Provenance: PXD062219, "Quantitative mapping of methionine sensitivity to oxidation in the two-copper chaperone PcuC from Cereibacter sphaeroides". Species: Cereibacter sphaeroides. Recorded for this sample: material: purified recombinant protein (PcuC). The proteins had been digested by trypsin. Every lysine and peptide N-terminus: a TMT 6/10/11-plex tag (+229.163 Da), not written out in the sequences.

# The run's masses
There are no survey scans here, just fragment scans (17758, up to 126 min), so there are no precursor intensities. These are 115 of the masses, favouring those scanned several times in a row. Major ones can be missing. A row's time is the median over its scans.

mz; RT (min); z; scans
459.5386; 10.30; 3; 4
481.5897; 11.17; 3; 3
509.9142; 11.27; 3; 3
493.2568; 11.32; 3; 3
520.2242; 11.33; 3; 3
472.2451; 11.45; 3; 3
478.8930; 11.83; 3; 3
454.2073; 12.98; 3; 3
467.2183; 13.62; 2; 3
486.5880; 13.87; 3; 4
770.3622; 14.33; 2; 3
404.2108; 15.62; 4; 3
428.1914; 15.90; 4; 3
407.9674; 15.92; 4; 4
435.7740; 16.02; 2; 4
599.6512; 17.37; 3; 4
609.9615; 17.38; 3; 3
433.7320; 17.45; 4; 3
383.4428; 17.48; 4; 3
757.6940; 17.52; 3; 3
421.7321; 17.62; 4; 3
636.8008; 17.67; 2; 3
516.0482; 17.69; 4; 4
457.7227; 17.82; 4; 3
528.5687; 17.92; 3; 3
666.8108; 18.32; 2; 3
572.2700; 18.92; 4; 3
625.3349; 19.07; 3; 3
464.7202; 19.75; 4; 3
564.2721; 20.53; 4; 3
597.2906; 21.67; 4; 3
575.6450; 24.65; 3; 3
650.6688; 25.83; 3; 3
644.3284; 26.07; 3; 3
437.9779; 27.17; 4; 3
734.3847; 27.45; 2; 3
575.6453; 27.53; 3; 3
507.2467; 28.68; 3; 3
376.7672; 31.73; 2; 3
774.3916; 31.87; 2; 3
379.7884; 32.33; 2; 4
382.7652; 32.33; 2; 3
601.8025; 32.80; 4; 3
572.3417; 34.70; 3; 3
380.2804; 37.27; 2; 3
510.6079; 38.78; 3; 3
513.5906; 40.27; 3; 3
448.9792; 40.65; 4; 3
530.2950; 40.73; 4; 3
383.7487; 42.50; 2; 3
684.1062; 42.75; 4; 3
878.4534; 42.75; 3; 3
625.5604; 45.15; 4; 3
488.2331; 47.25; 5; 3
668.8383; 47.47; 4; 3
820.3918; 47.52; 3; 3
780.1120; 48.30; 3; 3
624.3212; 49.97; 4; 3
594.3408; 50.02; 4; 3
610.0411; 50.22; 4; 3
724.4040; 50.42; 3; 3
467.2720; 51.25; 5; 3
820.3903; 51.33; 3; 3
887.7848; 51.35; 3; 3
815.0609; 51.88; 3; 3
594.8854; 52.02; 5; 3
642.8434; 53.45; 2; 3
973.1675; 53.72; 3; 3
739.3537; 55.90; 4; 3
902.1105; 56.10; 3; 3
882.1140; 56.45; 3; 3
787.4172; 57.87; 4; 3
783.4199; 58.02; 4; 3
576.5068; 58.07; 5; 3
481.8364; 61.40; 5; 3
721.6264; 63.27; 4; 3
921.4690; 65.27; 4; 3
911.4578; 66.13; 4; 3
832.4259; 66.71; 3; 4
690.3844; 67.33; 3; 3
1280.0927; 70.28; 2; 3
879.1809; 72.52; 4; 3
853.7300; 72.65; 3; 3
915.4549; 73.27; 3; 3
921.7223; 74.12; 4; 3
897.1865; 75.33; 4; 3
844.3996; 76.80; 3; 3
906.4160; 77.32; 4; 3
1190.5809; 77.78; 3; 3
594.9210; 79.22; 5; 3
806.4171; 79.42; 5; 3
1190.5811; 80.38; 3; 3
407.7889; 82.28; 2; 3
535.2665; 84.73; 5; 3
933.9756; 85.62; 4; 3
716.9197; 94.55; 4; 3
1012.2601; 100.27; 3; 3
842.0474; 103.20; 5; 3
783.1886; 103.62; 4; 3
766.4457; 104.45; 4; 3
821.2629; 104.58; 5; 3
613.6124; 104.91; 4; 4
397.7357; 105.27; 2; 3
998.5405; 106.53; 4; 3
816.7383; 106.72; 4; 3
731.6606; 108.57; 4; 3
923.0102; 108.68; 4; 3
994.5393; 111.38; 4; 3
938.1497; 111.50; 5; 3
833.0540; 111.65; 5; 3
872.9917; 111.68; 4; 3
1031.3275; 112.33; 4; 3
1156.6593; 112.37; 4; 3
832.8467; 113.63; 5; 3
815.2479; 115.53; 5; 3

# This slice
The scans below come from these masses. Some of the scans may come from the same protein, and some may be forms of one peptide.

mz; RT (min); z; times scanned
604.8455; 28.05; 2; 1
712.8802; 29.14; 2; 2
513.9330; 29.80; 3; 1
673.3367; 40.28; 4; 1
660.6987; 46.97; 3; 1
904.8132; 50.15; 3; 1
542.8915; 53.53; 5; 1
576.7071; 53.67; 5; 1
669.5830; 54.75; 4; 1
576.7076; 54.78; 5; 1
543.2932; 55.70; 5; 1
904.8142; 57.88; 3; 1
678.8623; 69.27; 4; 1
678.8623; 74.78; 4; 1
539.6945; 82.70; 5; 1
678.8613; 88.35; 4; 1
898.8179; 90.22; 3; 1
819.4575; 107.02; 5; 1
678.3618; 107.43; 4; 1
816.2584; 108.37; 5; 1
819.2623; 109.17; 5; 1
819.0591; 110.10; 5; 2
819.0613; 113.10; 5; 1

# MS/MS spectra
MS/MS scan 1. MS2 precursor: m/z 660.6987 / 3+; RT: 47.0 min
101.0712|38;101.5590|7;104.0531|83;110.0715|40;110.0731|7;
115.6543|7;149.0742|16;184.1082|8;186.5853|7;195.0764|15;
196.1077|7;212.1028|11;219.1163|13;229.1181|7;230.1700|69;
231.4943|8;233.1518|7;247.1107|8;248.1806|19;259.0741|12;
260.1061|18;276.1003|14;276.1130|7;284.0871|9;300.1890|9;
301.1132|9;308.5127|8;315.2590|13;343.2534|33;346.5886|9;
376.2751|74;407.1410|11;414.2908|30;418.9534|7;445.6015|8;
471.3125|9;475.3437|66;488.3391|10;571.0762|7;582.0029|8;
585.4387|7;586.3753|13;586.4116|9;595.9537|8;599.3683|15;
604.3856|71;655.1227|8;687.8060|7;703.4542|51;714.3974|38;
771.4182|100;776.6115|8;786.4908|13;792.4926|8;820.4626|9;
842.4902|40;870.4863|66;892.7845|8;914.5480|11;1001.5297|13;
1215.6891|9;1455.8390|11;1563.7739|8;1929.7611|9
Putative peptide: LAGDTARSATSDEVK selected as M+1 - 80%; else none of these - 20%
Source protein: IS3 family transposase (DI533_22675, A0A2W5RWR2), if the peptide is right
Identified fragments: 230.17 whole tag, 315.26 a1, 343.25 b1, 376.28 y1, 414.29 b2, 471.31 b3, 475.34 y2, 586.38 y3-18, 604.39 y3

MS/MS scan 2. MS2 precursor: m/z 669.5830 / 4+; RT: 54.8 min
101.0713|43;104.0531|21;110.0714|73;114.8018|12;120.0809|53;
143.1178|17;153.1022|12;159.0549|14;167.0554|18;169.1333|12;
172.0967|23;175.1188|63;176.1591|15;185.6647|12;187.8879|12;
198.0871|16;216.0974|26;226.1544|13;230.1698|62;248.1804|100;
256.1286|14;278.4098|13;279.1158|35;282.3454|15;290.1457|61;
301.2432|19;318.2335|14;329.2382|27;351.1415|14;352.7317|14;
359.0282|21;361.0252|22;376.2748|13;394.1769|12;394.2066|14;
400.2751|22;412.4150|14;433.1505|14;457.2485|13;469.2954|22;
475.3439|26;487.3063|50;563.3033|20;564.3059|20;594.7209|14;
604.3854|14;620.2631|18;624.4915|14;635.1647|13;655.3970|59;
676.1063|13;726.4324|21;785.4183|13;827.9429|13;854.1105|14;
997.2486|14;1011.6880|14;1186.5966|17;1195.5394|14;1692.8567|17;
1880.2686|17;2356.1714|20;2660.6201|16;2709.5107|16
Putative peptide: VASPAAQSGAIFMVIEN(deam)HGASDDR selected as M+2 - 60%; else VASPAAQ(deam)SGAIFMVIENHGASDDR selected as M+2 - 20%; else VASPAAQSGAIFMVIENHGASDDR selected as M+3 - 5%; else none of these - 15%
The extra dalton could be deamidation or an isotope peak.
Source protein: Copper chaperone PCu(A)C (RSP_2017, Q3J4W6)
Identified fragments (top candidate): 101.07 imm Q, 104.05 imm M, 110.07 imm H, 120.08 imm F, 175.12 y1, 198.09 int. SGA-18, 216.10 int. SGA, 230.17 whole tag, 256.13 int. ASP, 290.15 y2, 301.24 a1, 329.24 b1, 400.28 b2, 469.30 b3-18, 487.31 b3, 620.26 y6, 655.40 b5, 726.43 b6, 1195.54 y11-18

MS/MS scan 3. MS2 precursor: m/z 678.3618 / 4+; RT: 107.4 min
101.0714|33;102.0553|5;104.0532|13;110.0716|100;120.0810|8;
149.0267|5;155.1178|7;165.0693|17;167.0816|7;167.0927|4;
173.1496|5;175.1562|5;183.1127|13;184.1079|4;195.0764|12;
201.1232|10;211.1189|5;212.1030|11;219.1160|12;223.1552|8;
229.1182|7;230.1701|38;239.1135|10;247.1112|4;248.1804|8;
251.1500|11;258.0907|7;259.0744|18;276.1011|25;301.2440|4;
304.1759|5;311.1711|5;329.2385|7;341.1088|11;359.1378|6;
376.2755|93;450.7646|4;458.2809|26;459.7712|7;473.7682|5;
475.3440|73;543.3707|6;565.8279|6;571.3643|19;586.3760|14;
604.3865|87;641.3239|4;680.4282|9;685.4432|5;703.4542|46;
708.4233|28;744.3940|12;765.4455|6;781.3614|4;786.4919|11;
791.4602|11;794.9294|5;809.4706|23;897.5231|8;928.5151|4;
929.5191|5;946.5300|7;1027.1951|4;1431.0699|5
Putative peptide: VELHTHLAGQDGIM(ox)Q(deam)MVEVK - 65%; else VELHTHLAGQDGIM(ox)QMVEVK selected as M+1 - 10%; else VELHTHLAGQ(deam)DGIM(ox)QMVEVK - 10%; else none of these - 15%
The extra dalton could be deamidation or an isotope peak.
Source protein: a variant or close relative of Copper chaperone PCu(A)C (RSP_2017, Q3J4W6)
Identified fragments (top candidate): 101.07 imm Q, 102.06 imm E, 104.05 imm M, 110.07 imm H, 201.12 int. VE-28, 211.12 int. HT-28, 223.16 int. LH-28, 229.12 int. VE, 230.17 whole tag, 239.11 int. HT, 251.15 int. LH, 301.24 a1, 329.24 b1, 376.28 y1, 458.28 b2, 473.77 b6^2, 475.34 y2, 543.37 a3, 565.83 b8^2, 571.36 b3, 586.38 y3-18, 604.39 y3, 680.43 a4, 685.44 y4-18, 703.45 y4, 708.42 b4, 744.39 b12^2, 791.46 b5-18, 809.47 b5, 928.52 b6-18, 929.52 b6-18 isotope, 946.53 b6

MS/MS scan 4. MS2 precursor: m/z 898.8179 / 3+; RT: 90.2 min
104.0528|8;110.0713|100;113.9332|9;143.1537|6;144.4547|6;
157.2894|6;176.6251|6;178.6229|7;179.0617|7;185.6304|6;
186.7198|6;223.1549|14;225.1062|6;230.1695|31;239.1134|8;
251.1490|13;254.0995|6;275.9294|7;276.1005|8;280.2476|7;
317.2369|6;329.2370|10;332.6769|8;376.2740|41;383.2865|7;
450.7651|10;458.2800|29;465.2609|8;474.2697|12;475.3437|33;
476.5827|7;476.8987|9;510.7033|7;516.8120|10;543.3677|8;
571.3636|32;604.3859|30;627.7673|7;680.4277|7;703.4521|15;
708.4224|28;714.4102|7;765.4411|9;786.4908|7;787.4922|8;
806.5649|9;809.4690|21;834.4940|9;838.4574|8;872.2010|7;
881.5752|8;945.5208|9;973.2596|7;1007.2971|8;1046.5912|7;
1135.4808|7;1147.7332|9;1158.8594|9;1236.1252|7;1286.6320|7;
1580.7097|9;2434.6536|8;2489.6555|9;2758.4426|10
Putative peptide: VELHTHLAGQ(deam)DGIMQMVEVK - 50%; else VELHTHLAGQDGIMQMVEVK selected as M+1 - 25%; else VELHTHLAGQDGIMQ(deam)MVEVK - 15%
The extra dalton could be deamidation or an isotope peak.
Source protein: a variant or close relative of Copper chaperone PCu(A)C (RSP_2017, Q3J4W6)
Identified fragments (top candidate): 104.05 imm M, 110.07 imm H, 223.15 int. LH-28, 230.17 whole tag, 239.11 int. HT, 251.15 int. LH, 329.24 b1, 376.27 y1, 458.28 b2, 475.34 y2, 543.37 a3, 571.36 b3, 604.39 y3, 680.43 a4, 703.45 y4, 708.42 b4, 809.47 b5, 834.49 y5, 945.52 y6-17

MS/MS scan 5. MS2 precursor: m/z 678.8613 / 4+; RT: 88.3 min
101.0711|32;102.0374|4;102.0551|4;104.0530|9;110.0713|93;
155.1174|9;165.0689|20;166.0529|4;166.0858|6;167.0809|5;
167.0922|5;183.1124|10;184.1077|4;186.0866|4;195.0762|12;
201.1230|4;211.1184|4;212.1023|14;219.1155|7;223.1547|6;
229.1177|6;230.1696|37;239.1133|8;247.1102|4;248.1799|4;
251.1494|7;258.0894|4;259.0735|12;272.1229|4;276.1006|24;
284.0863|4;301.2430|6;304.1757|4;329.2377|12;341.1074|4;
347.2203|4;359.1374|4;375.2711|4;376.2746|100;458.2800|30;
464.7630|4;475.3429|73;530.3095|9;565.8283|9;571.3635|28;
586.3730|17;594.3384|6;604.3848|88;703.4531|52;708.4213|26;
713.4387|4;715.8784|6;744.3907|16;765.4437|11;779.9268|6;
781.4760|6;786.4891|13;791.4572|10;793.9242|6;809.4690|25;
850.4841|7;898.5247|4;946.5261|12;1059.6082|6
Putative peptide: VELHTHLAGQDGIMQ(deam)M(ox)VEVK selected as M+2 - 55%; else VELHTHLAGQDGIMQM(ox)VEVK selected as M+3 - 25%; else VELHTHLAGQDGIM(ox)QMVEVK selected as M+3 - 10%
Source protein: a variant or close relative of Copper chaperone PCu(A)C (RSP_2017, Q3J4W6)
Identified fragments (top candidate): 101.07 imm Q, 102.06 imm E, 104.05 imm M, 110.07 imm H, 186.09 int. GQ, 201.12 int. VE-28, 211.12 int. HT-28, 219.12 int. M(ox)V-28, 223.15 int. LH-28, 229.12 int. VE, 230.17 whole tag, 239.11 int. HT, 247.11 int. M(ox)V, 251.15 int. LH, 301.24 a1, 329.24 b1, 376.27 y1, 458.28 b2, 464.76 b6-18^2, 475.34 y2, 530.31 b7^2, 565.83 b8^2, 571.36 b3, 586.37 y3-18, 594.34 b9^2, 604.38 y3, 703.45 y4, 708.42 b4, 715.88 b11^2, 744.39 b12^2, 781.48 a5, 786.49 y5-64, 791.46 b5-18, 809.47 b5, 850.48 y5, 946.53 b6, 1059.61 b7

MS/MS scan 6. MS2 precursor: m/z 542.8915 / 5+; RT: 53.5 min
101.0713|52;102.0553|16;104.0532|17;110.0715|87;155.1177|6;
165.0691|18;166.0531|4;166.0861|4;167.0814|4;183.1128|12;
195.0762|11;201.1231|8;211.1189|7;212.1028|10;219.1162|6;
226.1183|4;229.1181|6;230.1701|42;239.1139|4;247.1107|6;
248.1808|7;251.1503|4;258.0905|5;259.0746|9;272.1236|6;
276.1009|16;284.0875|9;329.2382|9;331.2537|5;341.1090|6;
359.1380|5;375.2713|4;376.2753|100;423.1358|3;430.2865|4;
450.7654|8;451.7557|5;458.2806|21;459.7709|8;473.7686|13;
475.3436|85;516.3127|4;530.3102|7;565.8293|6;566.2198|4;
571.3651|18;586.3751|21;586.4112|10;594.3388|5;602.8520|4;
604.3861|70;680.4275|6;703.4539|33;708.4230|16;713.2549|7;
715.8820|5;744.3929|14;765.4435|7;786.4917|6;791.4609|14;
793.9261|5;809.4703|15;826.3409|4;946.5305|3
Putative peptide: VELHTHLAGQDGIMQ(deam)M(ox)VEVK - 65%; else VELHTHLAGQDGIM(ox)QMVEVK selected as M+1 - 15%; else VELHTHLAGQDGIMQM(ox)VEVK selected as M+1 - 5%
Source protein: a variant or close relative of Copper chaperone PCu(A)C (RSP_2017, Q3J4W6)
Identified fragments (top candidate): 101.07 imm Q, 102.06 imm E, 104.05 imm M, 110.07 imm H, 201.12 int. VE-28, 211.12 int. HT-28, 219.12 int. M(ox)V-28, 229.12 int. VE, 230.17 whole tag, 239.11 int. HT, 247.11 int. M(ox)V, 251.15 int. LH, 329.24 b1, 376.28 y1, 430.29 a2, 458.28 b2, 473.77 b6^2, 475.34 y2, 530.31 b7^2, 565.83 b8^2, 571.37 b3, 586.38 y3-18, 594.34 b9^2, 604.39 y3, 680.43 a4, 703.45 y4, 708.42 b4, 715.88 b11^2, 744.39 b12^2, 786.49 y5-64, 791.46 b5-18, 809.47 b5, 946.53 b6

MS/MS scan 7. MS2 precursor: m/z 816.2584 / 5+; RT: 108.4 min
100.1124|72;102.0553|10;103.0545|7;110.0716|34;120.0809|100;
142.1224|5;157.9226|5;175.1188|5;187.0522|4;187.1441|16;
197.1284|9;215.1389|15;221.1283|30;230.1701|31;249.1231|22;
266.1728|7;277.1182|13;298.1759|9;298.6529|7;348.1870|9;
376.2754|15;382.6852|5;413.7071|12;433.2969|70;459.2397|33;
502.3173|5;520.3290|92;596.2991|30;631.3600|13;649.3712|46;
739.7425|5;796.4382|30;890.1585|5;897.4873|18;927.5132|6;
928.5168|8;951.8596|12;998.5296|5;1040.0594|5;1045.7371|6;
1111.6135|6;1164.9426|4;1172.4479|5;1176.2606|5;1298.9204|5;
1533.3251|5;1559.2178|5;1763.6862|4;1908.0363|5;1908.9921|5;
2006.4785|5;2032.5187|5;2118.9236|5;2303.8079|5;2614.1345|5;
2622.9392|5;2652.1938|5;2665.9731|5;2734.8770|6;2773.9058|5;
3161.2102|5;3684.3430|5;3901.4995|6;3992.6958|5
Putative peptide: GGDHVMLMGLAKPLKEGDEIALTLTFESGK selected as M+3 - 90%
Source protein: a variant or close relative of Copper chaperone PCu(A)C (RSP_2017, Q3J4W6)
Identified fragments: 102.06 imm E, 110.07 imm H, 120.08 imm F, 187.14 int. LT-28, 197.13 int. LT-18, 215.14 int. LT, 221.13 int. TF-28, 230.17 whole tag, 249.12 int. TF, 277.12 int. FE, 298.65 b4^2, 348.19 b5^2, 376.28 y1, 413.71 b6^2, 433.30 y2, 459.24 b3, 502.32 y3-18, 520.33 y3, 596.30 b4, 631.36 y4-18, 649.37 y4, 796.44 y5, 897.49 y6, 1111.61 y8

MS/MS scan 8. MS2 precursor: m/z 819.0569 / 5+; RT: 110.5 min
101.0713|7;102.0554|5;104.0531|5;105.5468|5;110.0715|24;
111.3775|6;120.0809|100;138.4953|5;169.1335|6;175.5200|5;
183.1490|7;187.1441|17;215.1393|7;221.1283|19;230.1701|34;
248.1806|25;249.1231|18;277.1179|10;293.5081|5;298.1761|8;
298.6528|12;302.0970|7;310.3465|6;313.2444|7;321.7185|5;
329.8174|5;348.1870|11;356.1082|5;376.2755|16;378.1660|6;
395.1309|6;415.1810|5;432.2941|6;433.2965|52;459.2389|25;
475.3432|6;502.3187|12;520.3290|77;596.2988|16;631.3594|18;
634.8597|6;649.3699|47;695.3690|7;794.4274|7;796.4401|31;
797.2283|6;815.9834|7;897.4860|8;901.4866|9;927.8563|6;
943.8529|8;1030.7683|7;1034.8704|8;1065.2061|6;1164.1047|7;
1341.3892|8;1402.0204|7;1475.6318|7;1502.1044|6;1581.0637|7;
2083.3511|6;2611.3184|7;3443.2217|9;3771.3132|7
Putative peptide: GGDHVMLM(ox)GLAKPLKEGDEIALTLTFESGK selected as M+1 - 50%; else GGDHVM(ox)LMGLAKPLKEGDEIALTLTFESGK selected as M+1 - 40%
The doubt is over which residue is modified.
Source protein: a variant or close relative of Copper chaperone PCu(A)C (RSP_2017, Q3J4W6)
Identified fragments (top candidate): 102.06 imm E, 104.05 imm M, 110.07 imm H, 120.08 imm F, 187.14 int. LT-28, 215.14 int. LT, 221.13 int. TF-28, 230.17 whole tag, 249.12 int. TF, 277.12 int. FE, 298.65 b4^2, 302.10 int. EGD, 348.19 b5^2, 376.28 y1, 378.17 int. TFE, 415.18 int. GDEI, 433.30 y2, 459.24 b3, 502.32 y3-18, 520.33 y3, 596.30 b4, 631.36 y4-18, 649.37 y4, 695.37 b5, 796.44 y5, 897.49 y6

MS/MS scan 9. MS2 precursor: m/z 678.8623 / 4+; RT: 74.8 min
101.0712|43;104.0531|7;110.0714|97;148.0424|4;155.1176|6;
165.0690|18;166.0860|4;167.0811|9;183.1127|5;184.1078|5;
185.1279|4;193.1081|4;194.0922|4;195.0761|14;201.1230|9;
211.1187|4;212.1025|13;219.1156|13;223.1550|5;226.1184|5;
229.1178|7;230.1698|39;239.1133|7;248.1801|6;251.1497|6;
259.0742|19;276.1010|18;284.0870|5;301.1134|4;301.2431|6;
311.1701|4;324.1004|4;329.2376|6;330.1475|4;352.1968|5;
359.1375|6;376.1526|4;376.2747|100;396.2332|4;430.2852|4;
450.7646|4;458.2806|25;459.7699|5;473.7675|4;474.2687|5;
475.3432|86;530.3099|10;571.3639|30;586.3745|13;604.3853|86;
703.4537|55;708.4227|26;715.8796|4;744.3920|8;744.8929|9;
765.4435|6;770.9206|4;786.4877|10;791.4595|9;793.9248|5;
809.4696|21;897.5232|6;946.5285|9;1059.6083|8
Putative peptide: VELHTHLAGQDGIM(ox)Q(deam)MVEVK selected as M+2 - 65%; else VELHTHLAGQDGIM(ox)QMVEVK selected as M+3 - 15%; else none of these - 20%
The extra dalton could be deamidation or an isotope peak.
Source protein: a variant or close relative of Copper chaperone PCu(A)C (RSP_2017, Q3J4W6), if the peptide is right
Identified fragments (top candidate): 101.07 imm Q, 104.05 imm M, 110.07 imm H, 185.13 int. LA, 201.12 int. VE-28, 211.12 int. HT-28, 223.16 int. LH-28, 229.12 int. VE, 230.17 whole tag, 239.11 int. HT, 251.15 int. LH, 301.11 int. GQD, 301.24 a1, 329.24 b1, 352.20 int. LHT, 376.27 y1, 396.23 b5-18^2, 430.29 a2, 458.28 b2, 473.77 b6^2, 474.27 b6^2 isotope, 475.34 y2, 530.31 b7^2, 571.36 b3, 586.37 y3-18, 604.39 y3, 703.45 y4, 708.42 b4, 715.88 b11^2, 744.39 b12^2, 744.89 b12^2 isotope, 791.46 b5-18, 809.47 b5, 946.53 b6, 1059.61 b7

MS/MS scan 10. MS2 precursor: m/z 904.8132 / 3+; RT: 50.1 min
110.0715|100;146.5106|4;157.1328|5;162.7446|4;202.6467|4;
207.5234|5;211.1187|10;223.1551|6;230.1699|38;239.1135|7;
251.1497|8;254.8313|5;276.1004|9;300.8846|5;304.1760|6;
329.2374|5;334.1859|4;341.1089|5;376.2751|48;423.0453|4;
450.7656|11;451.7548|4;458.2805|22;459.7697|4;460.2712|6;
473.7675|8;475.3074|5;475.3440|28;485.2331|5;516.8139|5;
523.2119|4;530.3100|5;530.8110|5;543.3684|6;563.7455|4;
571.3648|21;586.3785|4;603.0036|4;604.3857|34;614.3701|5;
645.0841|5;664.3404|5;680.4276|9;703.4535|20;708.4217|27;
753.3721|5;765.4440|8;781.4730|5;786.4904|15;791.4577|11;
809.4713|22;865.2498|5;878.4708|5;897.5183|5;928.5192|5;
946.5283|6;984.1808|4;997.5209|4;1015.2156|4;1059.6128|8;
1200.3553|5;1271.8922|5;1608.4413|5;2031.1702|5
Putative peptide: VELHTHLAGQ(deam)DGIM(ox)QMVEVK selected as M+2 - 45%; else VELHTHLAGQDGIM(ox)Q(deam)MVEVK selected as M+2 - 30%; else VELHTHLAGQDGIM(ox)QMVEVK selected as M+3 - 10%; else VELHTHLAGQDGIMQM(ox)VEVK selected as M+3 - 5%
Source protein: a variant or close relative of Copper chaperone PCu(A)C (RSP_2017, Q3J4W6)
Identified fragments (top candidate): 110.07 imm H, 211.12 int. HT-28, 223.16 int. LH-28, 230.17 whole tag, 239.11 int. HT, 251.15 int. LH, 276.10 int. M(ox)Q, 329.24 b1, 376.28 y1, 458.28 b2, 473.77 b6^2, 475.34 y2, 530.31 b7^2, 530.81 b7^2 isotope, 543.37 a3, 571.36 b3, 586.38 y3-18, 604.39 y3, 680.43 a4, 703.45 y4, 708.42 b4, 753.37 y11-18^2, 781.47 a5, 791.46 b5-18, 809.47 b5, 928.52 b6-18, 946.53 b6, 1059.61 b7

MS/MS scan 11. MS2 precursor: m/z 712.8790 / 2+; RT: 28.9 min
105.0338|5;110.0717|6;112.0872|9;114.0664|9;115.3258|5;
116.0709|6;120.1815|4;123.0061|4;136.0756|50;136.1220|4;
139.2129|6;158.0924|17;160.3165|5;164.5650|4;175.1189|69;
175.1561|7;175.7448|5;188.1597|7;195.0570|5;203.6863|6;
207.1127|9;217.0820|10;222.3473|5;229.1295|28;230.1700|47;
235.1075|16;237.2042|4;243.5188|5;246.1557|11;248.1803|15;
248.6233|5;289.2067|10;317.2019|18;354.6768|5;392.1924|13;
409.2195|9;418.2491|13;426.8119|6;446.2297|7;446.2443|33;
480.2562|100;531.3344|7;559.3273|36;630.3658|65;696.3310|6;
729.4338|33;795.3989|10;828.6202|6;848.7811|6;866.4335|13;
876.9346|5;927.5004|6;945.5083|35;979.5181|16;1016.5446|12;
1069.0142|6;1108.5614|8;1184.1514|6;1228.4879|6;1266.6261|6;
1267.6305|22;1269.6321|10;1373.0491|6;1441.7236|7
Putative peptide: SELAVTDAYAR - 99%
Source protein: Copper chaperone PCu(A)C (RSP_2017, Q3J4W6)
Identified fragments: 112.09 imm R-17, 136.08 imm Y, 158.09 y1-17, 175.12 y1, 207.11 int. AY-28, 217.08 int. TD, 229.13 y2-17, 230.17 whole tag, 235.11 int. AY, 246.16 y2, 289.21 a1, 317.20 b1, 392.19 y3-17, 409.22 y3, 418.25 a2, 446.24 b2, 480.26 y4, 531.33 a3, 559.33 b3, 630.37 b4, 696.33 y6, 729.43 b5, 795.40 y7, 866.43 y8, 927.50 b7-18, 945.51 b7, 979.52 y9, 1016.54 b8, 1108.56 y10

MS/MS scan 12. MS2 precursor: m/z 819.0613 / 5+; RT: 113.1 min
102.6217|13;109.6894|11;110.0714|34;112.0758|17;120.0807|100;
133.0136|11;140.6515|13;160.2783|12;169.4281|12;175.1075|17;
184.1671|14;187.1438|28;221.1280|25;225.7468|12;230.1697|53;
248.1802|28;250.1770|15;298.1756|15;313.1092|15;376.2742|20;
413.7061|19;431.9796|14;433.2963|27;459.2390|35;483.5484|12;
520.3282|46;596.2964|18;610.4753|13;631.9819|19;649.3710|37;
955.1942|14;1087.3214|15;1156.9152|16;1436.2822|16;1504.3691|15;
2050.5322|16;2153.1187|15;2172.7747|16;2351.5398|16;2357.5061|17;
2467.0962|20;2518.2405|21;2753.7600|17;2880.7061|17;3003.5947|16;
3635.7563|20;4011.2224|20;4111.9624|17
Putative peptide: GGDHVMLM(ox)GLAKPLKEGDEIALTLTFESGK selected as M+1 - 55%; else GGDHVM(ox)LMGLAKPLKEGDEIALTLTFESGK selected as M+1 - 5%; else none of these - 40%
The doubt is over which residue is modified.
Source protein: a variant or close relative of Copper chaperone PCu(A)C (RSP_2017, Q3J4W6), if the peptide is right
Identified fragments (top candidate): 110.07 imm H, 120.08 imm F, 230.17 whole tag, 376.27 y1, 413.71 b6^2, 433.30 y2, 459.24 b3, 520.33 y3, 596.30 b4, 649.37 y4

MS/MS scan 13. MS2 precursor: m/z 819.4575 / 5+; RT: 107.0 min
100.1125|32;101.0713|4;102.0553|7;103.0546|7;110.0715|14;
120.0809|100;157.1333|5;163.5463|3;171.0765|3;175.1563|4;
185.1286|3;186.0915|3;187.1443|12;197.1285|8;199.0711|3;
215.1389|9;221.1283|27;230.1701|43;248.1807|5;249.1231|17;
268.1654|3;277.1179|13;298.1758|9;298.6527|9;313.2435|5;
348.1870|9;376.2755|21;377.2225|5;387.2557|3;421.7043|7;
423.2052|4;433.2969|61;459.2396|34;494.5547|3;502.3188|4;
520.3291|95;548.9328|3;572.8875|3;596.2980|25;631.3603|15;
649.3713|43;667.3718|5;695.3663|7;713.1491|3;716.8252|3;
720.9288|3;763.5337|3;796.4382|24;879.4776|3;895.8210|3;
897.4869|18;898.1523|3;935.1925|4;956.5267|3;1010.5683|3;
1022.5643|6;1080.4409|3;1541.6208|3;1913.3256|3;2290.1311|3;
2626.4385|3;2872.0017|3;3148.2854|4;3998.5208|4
Putative peptide: GGDHVM(ox)LMGLAKPLKEGDEIALTLTFESGK selected as M+3 - 85%; else none of these - 15%
Source protein: a variant or close relative of Copper chaperone PCu(A)C (RSP_2017, Q3J4W6)
Identified fragments: 102.06 imm E, 110.07 imm H, 120.08 imm F, 157.13 int. LA-28, 185.13 int. LA, 187.14 int. LT-28, 197.13 int. LT-18, 215.14 int. LT, 221.13 int. TF-28, 230.17 whole tag, 249.12 int. TF, 277.12 int. FE, 298.65 b4^2, 348.19 b5^2, 376.28 y1, 421.70 b6^2, 433.30 y2, 459.24 b3, 502.32 y3-18, 520.33 y3, 596.30 b4, 631.36 y4-18, 649.37 y4, 667.37 a5, 695.37 b5, 796.44 y5, 879.48 y6-18, 897.49 y6, 1010.57 y7

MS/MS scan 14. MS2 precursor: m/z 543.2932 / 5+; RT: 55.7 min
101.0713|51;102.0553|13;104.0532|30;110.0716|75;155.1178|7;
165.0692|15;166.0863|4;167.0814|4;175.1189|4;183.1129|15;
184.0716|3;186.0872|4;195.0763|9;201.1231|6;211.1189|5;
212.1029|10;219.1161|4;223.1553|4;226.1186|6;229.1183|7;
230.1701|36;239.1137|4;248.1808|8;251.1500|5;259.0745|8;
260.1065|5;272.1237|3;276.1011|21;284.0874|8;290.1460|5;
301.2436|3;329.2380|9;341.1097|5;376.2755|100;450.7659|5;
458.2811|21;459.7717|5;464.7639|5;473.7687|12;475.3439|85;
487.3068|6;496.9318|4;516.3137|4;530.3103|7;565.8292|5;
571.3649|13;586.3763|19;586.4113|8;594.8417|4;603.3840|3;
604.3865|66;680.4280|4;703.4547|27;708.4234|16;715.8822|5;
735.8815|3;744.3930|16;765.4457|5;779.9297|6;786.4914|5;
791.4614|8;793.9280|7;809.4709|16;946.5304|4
Putative peptide: VELHTHLAGQDGIMQ(deam)M(ox)VEVK selected as M+2 - 60%; else VELHTHLAGQDGIM(ox)QMVEVK selected as M+3 - 20%; else VELHTHLAGQDGIMQM(ox)VEVK selected as M+3 - 10%
Source protein: a variant or close relative of Copper chaperone PCu(A)C (RSP_2017, Q3J4W6)
Identified fragments (top candidate): 101.07 imm Q, 102.06 imm E, 104.05 imm M, 110.07 imm H, 186.09 int. GQ, 201.12 int. VE-28, 211.12 int. HT-28, 223.16 int. LH-28, 229.12 int. VE, 230.17 whole tag, 239.11 int. HT, 251.15 int. LH, 301.24 a1, 329.24 b1, 376.28 y1, 458.28 b2, 464.76 b6-18^2, 473.77 b6^2, 475.34 y2, 530.31 b7^2, 565.83 b8^2, 571.36 b3, 586.38 y3-18, 604.39 y3, 680.43 a4, 703.45 y4, 708.42 b4, 715.88 b11^2, 735.88 b12-17^2, 744.39 b12^2, 786.49 y5-64, 791.46 b5-18, 809.47 b5, 946.53 b6

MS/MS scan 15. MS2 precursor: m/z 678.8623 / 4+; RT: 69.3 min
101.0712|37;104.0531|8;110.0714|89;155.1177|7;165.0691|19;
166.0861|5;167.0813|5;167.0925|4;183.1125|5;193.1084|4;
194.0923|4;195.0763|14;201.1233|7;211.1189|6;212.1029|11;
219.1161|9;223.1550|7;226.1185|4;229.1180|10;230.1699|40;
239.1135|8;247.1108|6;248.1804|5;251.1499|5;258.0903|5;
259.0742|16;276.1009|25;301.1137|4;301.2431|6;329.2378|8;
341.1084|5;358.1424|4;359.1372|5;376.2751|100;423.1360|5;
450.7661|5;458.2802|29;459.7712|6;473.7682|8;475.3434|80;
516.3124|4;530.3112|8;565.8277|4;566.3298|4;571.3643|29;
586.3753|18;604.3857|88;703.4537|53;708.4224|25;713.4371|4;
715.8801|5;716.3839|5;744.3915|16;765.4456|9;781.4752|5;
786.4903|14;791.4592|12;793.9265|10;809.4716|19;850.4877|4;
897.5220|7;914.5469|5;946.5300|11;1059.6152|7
Putative peptide: VELHTHLAGQDGIMQ(deam)M(ox)VEVK selected as M+2 - 65%; else VELHTHLAGQDGIMQM(ox)VEVK selected as M+3 - 20%; else none of these - 15%
The extra dalton could be deamidation or an isotope peak.
Source protein: a variant or close relative of Copper chaperone PCu(A)C (RSP_2017, Q3J4W6)
Identified fragments (top candidate): 101.07 imm Q, 104.05 imm M, 110.07 imm H, 201.12 int. VE-28, 211.12 int. HT-28, 219.12 int. M(ox)V-28, 223.16 int. LH-28, 229.12 int. VE, 230.17 whole tag, 239.11 int. HT, 247.11 int. M(ox)V, 251.15 int. LH, 301.11 int. GQD, 301.24 a1, 329.24 b1, 376.28 y1, 458.28 b2, 473.77 b6^2, 475.34 y2, 530.31 b7^2, 565.83 b8^2, 566.33 b8^2 isotope, 571.36 b3, 586.38 y3-18, 604.39 y3, 703.45 y4, 708.42 b4, 715.88 b11^2, 716.38 b11^2 isotope, 744.39 b12^2, 781.48 a5, 786.49 y5-64, 791.46 b5-18, 809.47 b5, 850.49 y5, 946.53 b6, 1059.62 b7

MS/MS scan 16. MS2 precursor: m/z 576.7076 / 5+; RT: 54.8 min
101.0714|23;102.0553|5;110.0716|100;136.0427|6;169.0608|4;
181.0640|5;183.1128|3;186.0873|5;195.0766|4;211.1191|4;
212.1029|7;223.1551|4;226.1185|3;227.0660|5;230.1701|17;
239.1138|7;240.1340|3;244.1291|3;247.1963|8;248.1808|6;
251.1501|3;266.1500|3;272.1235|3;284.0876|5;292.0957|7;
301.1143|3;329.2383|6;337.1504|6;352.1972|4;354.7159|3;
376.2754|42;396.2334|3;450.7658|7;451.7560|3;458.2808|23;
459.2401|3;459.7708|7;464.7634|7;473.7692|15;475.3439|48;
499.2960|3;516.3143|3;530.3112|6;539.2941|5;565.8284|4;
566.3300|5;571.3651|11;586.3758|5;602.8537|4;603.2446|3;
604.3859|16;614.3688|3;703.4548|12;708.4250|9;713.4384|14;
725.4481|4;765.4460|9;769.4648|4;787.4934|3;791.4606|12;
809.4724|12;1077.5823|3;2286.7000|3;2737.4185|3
Putative peptide: VELHTHLAGQDGIMQMVEVKEG - 90%
Source protein: a variant or close relative of Copper chaperone PCu(A)C (RSP_2017, Q3J4W6)
Identified fragments: 101.07 imm Q, 102.06 imm E, 110.07 imm H, 230.17 whole tag, 301.11 int. GQD, 329.24 b1, 352.20 int. LHT, 354.72 b4^2, 396.23 b5-18^2, 458.28 b2, 464.76 b6-18^2, 473.77 b6^2, 530.31 b7^2, 565.83 b8^2, 571.37 b3, 586.38 int. EVK, 708.43 b4, 791.46 b5-18, 809.47 b5

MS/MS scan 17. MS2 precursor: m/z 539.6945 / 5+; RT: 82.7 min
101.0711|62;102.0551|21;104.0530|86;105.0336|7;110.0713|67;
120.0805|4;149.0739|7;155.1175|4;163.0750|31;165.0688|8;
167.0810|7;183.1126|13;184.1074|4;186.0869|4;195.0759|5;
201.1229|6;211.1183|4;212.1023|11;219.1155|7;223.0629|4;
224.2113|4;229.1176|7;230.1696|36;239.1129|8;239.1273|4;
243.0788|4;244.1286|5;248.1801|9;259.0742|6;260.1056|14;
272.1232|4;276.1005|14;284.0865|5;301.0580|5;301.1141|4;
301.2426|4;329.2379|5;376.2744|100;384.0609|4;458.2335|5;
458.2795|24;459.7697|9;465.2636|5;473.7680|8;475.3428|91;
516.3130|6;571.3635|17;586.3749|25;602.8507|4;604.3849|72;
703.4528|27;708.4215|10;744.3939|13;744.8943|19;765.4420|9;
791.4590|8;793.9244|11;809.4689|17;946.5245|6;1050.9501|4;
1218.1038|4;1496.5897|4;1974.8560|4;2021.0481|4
Putative peptide: VELHTHLAGQDGIMQMVEVK selected as M+1 - 80%; else VELHTHLAGQDGIMQ(deam)MVEVK - 10%; else VELHTHLAGQ(deam)DGIMQMVEVK - 5%
The extra dalton could be deamidation or an isotope peak.
Source protein: a variant or close relative of Copper chaperone PCu(A)C (RSP_2017, Q3J4W6)
Identified fragments (top candidate): 101.07 imm Q, 102.06 imm E, 104.05 imm M, 110.07 imm H, 186.09 int. GQ, 201.12 int. VE-28, 211.12 int. HT-28, 229.12 int. VE, 230.17 whole tag, 239.11 int. HT, 260.11 int. MQ, 301.11 int. GQD, 301.24 a1, 329.24 b1, 376.27 y1, 458.28 b2, 473.77 b6^2, 475.34 y2, 571.36 b3, 586.37 y3-18, 604.38 y3, 703.45 y4, 708.42 b4, 744.39 b12^2, 744.89 y11-18^2, 791.46 b5-18, 809.47 b5, 946.52 b6

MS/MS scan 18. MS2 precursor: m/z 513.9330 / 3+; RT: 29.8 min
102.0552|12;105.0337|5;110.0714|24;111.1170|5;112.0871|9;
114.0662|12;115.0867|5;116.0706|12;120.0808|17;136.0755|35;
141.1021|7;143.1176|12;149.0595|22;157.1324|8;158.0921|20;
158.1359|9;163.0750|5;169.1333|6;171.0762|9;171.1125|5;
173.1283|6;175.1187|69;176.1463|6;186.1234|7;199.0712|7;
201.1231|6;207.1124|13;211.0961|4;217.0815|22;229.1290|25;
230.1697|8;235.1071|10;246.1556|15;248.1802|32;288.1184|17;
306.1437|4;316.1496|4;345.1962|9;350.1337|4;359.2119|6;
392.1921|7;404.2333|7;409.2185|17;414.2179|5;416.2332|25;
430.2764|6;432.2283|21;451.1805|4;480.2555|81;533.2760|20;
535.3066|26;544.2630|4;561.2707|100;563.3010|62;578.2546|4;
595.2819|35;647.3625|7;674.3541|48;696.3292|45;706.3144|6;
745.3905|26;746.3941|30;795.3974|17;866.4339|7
Compared with scan 11, the neutral mass is about 115.03 Da heavier. Recurring here: that scan's y1, y2, y3, y4, y6, y7 and y8. Moved by the same mass: scan 11's b1 to 432.23 (b2 here), b2 to 561.27 (b3 here), b3 to 674.35 (b4 here), b4 to 745.39 (b5 here).
Putative peptide: DSELAVTDAYAR - 99%
Source protein: Copper chaperone PCu(A)C (RSP_2017, Q3J4W6)
Identified fragments: 102.06 imm E, 112.09 imm R-17, 136.08 imm Y, 143.12 int. AV-28, 158.09 y1-17, 171.11 int. AV, 173.13 int. VT-28, 175.12 y1, 199.07 int. SE-18, 201.12 int. VT, 207.11 int. AY-28, 217.08 int. SE, 229.13 y2-17, 230.17 whole tag, 235.11 int. AY, 246.16 y2, 288.12 int. TDA, 306.14 int. AYA, 316.15 int. VTD, 345.20 b1, 350.13 int. DAY, 392.19 y3-17, 404.23 a2, 409.22 y3, 414.22 b2-18, 432.23 b2, 451.18 int. TDAY, 480.26 y4, 533.28 a3, 561.27 b3, 578.25 y5-17, 595.28 y5, 674.35 b4, 696.33 y6, 745.39 b5, 795.40 y7, 866.43 y8

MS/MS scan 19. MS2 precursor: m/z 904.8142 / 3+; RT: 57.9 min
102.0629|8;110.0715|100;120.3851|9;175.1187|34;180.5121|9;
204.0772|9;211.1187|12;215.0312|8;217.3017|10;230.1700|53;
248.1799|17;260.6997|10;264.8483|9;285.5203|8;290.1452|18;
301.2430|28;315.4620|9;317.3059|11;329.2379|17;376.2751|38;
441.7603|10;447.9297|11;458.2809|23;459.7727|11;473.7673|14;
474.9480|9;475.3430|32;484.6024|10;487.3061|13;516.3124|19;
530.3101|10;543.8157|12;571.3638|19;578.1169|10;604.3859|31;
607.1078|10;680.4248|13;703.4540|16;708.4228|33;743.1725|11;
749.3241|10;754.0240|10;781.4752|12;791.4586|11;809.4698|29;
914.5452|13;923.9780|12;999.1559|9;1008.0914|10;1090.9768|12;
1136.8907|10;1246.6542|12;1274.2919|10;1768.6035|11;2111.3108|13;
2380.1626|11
Putative peptide: VELHTHLAGQ(deam)DGIM(ox)QMVEVK selected as M+2 - 45%; else VELHTHLAGQDGIM(ox)Q(deam)MVEVK selected as M+2 - 30%; else VELHTHLAGQDGIM(ox)QMVEVK selected as M+3 - 5%; else VELHTHLAGQDGIMQM(ox)VEVK selected as M+3 - 5%
Source protein: a variant or close relative of Copper chaperone PCu(A)C (RSP_2017, Q3J4W6)
Identified fragments (top candidate): 110.07 imm H, 230.17 whole tag, 301.24 a1, 329.24 b1, 376.28 y1, 458.28 b2, 473.77 b6^2, 475.34 y2, 530.31 b7^2, 571.36 b3, 604.39 y3, 680.42 a4, 703.45 y4, 708.42 b4, 781.48 a5, 791.46 b5-18, 809.47 b5

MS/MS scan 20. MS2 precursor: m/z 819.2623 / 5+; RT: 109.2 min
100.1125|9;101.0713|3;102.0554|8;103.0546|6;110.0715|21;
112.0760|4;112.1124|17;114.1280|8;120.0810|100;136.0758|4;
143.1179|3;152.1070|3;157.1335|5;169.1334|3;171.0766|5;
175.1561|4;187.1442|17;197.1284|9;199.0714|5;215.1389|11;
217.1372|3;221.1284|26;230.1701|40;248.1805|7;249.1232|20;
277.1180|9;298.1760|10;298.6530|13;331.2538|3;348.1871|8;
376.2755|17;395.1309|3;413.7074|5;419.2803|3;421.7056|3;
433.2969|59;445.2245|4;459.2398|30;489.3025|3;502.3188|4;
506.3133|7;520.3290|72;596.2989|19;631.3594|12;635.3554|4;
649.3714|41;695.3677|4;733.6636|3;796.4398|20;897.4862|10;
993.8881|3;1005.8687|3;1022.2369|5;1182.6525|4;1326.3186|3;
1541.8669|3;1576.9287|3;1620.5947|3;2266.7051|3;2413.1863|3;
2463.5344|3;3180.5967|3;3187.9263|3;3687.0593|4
Putative peptide: GGDHVMLM(ox)GLAKPLKEGDEIALTLTFESGK selected as M+2 - 55%; else GGDHVM(ox)LMGLAKPLKEGDEIALTLTFESGK selected as M+2 - 35%
The doubt is over which residue is modified.
Source protein: a variant or close relative of Copper chaperone PCu(A)C (RSP_2017, Q3J4W6)
Identified fragments (top candidate): 102.06 imm E, 110.07 imm H, 120.08 imm F, 187.14 int. LT-28, 197.13 int. LT-18, 215.14 int. LT, 221.13 int. TF-28, 230.17 whole tag, 249.12 int. TF, 277.12 int. FE, 298.65 b4^2, 348.19 b5^2, 376.28 y1, 413.71 b6^2, 433.30 y2, 459.24 b3, 502.32 y3-18, 520.33 y3, 596.30 b4, 631.36 y4-18, 649.37 y4, 695.37 b5, 796.44 y5, 897.49 y6, 993.89 b22^3

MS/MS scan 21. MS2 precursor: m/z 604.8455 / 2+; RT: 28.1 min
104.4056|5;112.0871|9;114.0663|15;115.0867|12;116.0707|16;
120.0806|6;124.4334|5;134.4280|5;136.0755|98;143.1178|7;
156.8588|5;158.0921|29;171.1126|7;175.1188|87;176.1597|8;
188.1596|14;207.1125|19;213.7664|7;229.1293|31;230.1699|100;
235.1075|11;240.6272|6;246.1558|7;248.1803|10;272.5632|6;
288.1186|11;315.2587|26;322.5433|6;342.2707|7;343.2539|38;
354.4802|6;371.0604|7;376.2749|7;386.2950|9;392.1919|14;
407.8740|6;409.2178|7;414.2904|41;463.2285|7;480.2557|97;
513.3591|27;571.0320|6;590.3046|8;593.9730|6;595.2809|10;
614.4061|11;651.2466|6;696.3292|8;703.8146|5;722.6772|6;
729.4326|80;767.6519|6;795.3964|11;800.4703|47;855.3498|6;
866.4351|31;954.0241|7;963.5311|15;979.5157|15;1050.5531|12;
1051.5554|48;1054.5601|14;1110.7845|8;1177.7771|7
Relative to scan 11, this peptide measures about 216.07 Da lighter. Shared peaks include scan 11's y1, y2, y3, y4, y6, y7 and y8. Shifted by that mass: scan 11's b3 to 343.25 (b1 here), b4 to 414.29 (b2 here), b5 to 513.36 (b3 here), b7 to 729.43 (b5 here), b8 to 800.47 (b6 here).
Putative peptide: LAVTDAYAR - 99%
Source protein: Copper chaperone PCu(A)C (RSP_2017, Q3J4W6)
Identified fragments: 112.09 imm R-17, 136.08 imm Y, 143.12 int. AV-28, 158.09 y1-17, 171.11 int. AV, 175.12 y1, 207.11 int. AY-28, 229.13 y2-17, 230.17 whole tag, 235.11 int. AY, 246.16 y2, 288.12 int. TDA, 315.26 a1, 343.25 b1, 386.30 a2, 392.19 y3-17, 409.22 y3, 414.29 b2, 463.23 y4-17, 480.26 y4, 513.36 b3, 595.28 y5, 614.41 b4, 696.33 y6, 729.43 b5, 795.40 y7, 800.47 b6, 866.44 y8, 963.53 b7

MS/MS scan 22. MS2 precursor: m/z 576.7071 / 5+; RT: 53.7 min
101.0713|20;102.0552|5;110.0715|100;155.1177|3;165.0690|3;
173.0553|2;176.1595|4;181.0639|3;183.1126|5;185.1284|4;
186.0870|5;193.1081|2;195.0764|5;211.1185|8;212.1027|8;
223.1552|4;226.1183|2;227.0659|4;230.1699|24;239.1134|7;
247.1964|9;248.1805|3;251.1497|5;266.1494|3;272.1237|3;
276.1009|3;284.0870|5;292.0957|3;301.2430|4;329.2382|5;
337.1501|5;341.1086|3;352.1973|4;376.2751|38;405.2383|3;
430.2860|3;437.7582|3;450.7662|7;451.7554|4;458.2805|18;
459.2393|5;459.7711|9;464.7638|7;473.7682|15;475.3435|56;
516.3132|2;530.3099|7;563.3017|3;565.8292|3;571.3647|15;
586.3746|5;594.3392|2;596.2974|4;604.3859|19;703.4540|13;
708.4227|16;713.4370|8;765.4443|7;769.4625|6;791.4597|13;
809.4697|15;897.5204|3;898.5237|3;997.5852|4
The same precursor as scan 16. Recurring here: that scan's b1, b2, b3, b4, b5, b6^2, b7^2 and b8^2.
Putative peptide: VELHTHLAGQDGIMQMVEVKEG - 85%; else none of these - 15%
Source protein: a variant or close relative of Copper chaperone PCu(A)C (RSP_2017, Q3J4W6)
Identified fragments: 101.07 imm Q, 102.06 imm E, 110.07 imm H, 230.17 whole tag, 301.24 a1, 329.24 b1, 352.20 int. LHT, 405.24 b5^2, 430.29 a2, 458.28 b2, 464.76 b6-18^2, 473.77 b6^2, 530.31 b7^2, 565.83 b8^2, 571.36 b3, 586.37 int. EVK, 594.34 b9^2, 708.42 b4, 791.46 b5-18, 809.47 b5

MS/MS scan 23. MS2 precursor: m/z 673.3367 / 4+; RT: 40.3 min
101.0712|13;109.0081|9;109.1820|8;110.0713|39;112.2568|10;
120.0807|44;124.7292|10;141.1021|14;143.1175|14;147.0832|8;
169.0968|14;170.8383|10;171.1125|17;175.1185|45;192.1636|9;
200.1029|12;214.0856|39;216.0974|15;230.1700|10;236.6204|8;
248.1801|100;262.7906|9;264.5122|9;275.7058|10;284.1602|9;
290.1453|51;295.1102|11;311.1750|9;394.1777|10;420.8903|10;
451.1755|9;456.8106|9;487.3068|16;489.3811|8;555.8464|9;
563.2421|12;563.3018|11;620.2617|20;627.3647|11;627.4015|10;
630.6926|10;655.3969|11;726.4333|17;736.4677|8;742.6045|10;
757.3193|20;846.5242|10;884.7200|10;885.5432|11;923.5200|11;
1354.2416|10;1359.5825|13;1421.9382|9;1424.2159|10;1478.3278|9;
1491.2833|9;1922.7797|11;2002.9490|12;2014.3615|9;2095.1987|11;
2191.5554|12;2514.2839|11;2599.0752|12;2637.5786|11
Putative peptide: VASPAAQSGAIFM(ox)VIENHGASDDR selected as M+2 - 90%
Source protein: Copper chaperone PCu(A)C (RSP_2017, Q3J4W6)
Identified fragments: 101.07 imm Q, 110.07 imm H, 120.08 imm F, 175.12 y1, 216.10 int. SGA, 230.17 whole tag, 290.15 y2, 394.18 int. FM(ox)V, 487.31 b3, 563.24 y5, 620.26 y6, 627.40 a5, 655.40 b5, 726.43 b6, 757.32 y7, 923.52 b8-18, 1359.58 y12

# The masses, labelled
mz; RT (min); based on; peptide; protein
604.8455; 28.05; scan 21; LAVTDAYAR; Copper chaperone PCu(A)C (Q3J4W6)
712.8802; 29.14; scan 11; SELAVTDAYAR; Copper chaperone PCu(A)C (Q3J4W6)
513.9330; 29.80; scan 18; DSELAVTDAYAR; Copper chaperone PCu(A)C (Q3J4W6)
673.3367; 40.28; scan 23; VASPAAQSGAIFM(ox)VIENHGASDDR selected as M+2; Copper chaperone PCu(A)C (Q3J4W6)
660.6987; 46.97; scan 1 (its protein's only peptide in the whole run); LAGDTARSATSDEVK selected as M+1 (uncertain); IS3 family transposase (A0A2W5RWR2), if the peptide is right (rests on one peptide)
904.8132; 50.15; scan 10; VELHTHLAGQ(deam)DGIM(ox)QMVEVK selected as M+2 (modification uncertain); a variant or close relative of Copper chaperone PCu(A)C (Q3J4W6)
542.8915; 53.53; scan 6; VELHTHLAGQDGIMQ(deam)M(ox)VEVK (modification uncertain); a variant or close relative of Copper chaperone PCu(A)C (Q3J4W6)
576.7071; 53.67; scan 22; VELHTHLAGQDGIMQMVEVKEG; a variant or close relative of Copper chaperone PCu(A)C (Q3J4W6)
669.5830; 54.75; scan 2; VASPAAQSGAIFMVIEN(deam)HGASDDR selected as M+2 (uncertain); Copper chaperone PCu(A)C (Q3J4W6)
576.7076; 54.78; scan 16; VELHTHLAGQDGIMQMVEVKEG; a variant or close relative of Copper chaperone PCu(A)C (Q3J4W6)
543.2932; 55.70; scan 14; VELHTHLAGQDGIMQ(deam)M(ox)VEVK selected as M+2 (modification uncertain); a variant or close relative of Copper chaperone PCu(A)C (Q3J4W6)
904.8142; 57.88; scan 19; VELHTHLAGQ(deam)DGIM(ox)QMVEVK selected as M+2 (modification uncertain); a variant or close relative of Copper chaperone PCu(A)C (Q3J4W6)
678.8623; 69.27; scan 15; VELHTHLAGQDGIMQ(deam)M(ox)VEVK selected as M+2 (uncertain); a variant or close relative of Copper chaperone PCu(A)C (Q3J4W6)
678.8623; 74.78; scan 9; VELHTHLAGQDGIM(ox)Q(deam)MVEVK selected as M+2 (uncertain); a variant or close relative of Copper chaperone PCu(A)C (Q3J4W6), if the peptide is right
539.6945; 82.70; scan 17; VELHTHLAGQDGIMQMVEVK selected as M+1 (uncertain); a variant or close relative of Copper chaperone PCu(A)C (Q3J4W6)
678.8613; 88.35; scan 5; VELHTHLAGQDGIMQ(deam)M(ox)VEVK selected as M+2 (modification uncertain); a variant or close relative of Copper chaperone PCu(A)C (Q3J4W6)
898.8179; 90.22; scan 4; VELHTHLAGQ(deam)DGIMQMVEVK (uncertain); a variant or close relative of Copper chaperone PCu(A)C (Q3J4W6)
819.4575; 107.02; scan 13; GGDHVM(ox)LMGLAKPLKEGDEIALTLTFESGK selected as M+3; a variant or close relative of Copper chaperone PCu(A)C (Q3J4W6)
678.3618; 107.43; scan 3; VELHTHLAGQDGIM(ox)Q(deam)MVEVK (uncertain); a variant or close relative of Copper chaperone PCu(A)C (Q3J4W6)
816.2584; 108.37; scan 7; GGDHVMLMGLAKPLKEGDEIALTLTFESGK selected as M+3; a variant or close relative of Copper chaperone PCu(A)C (Q3J4W6)
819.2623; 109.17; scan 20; GGDHVMLM(ox)GLAKPLKEGDEIALTLTFESGK selected as M+2 (site uncertain); a variant or close relative of Copper chaperone PCu(A)C (Q3J4W6)
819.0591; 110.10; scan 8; GGDHVMLM(ox)GLAKPLKEGDEIALTLTFESGK selected as M+1 (site uncertain); a variant or close relative of Copper chaperone PCu(A)C (Q3J4W6)
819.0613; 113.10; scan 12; GGDHVMLM(ox)GLAKPLKEGDEIALTLTFESGK selected as M+1 (uncertain); a variant or close relative of Copper chaperone PCu(A)C (Q3J4W6), if the peptide is right

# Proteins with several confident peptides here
- Scans 2, 3, 4, 5, 6, 7, 8, 10, 11, 13, 14, 15, 16, 17, 18, 19, 20, 21, 22 and 23: 7 peptides of Copper chaperone PCu(A)C (RSP_2017, Q3J4W6) or of its close relatives. Scans 9 and 12 may belong here too.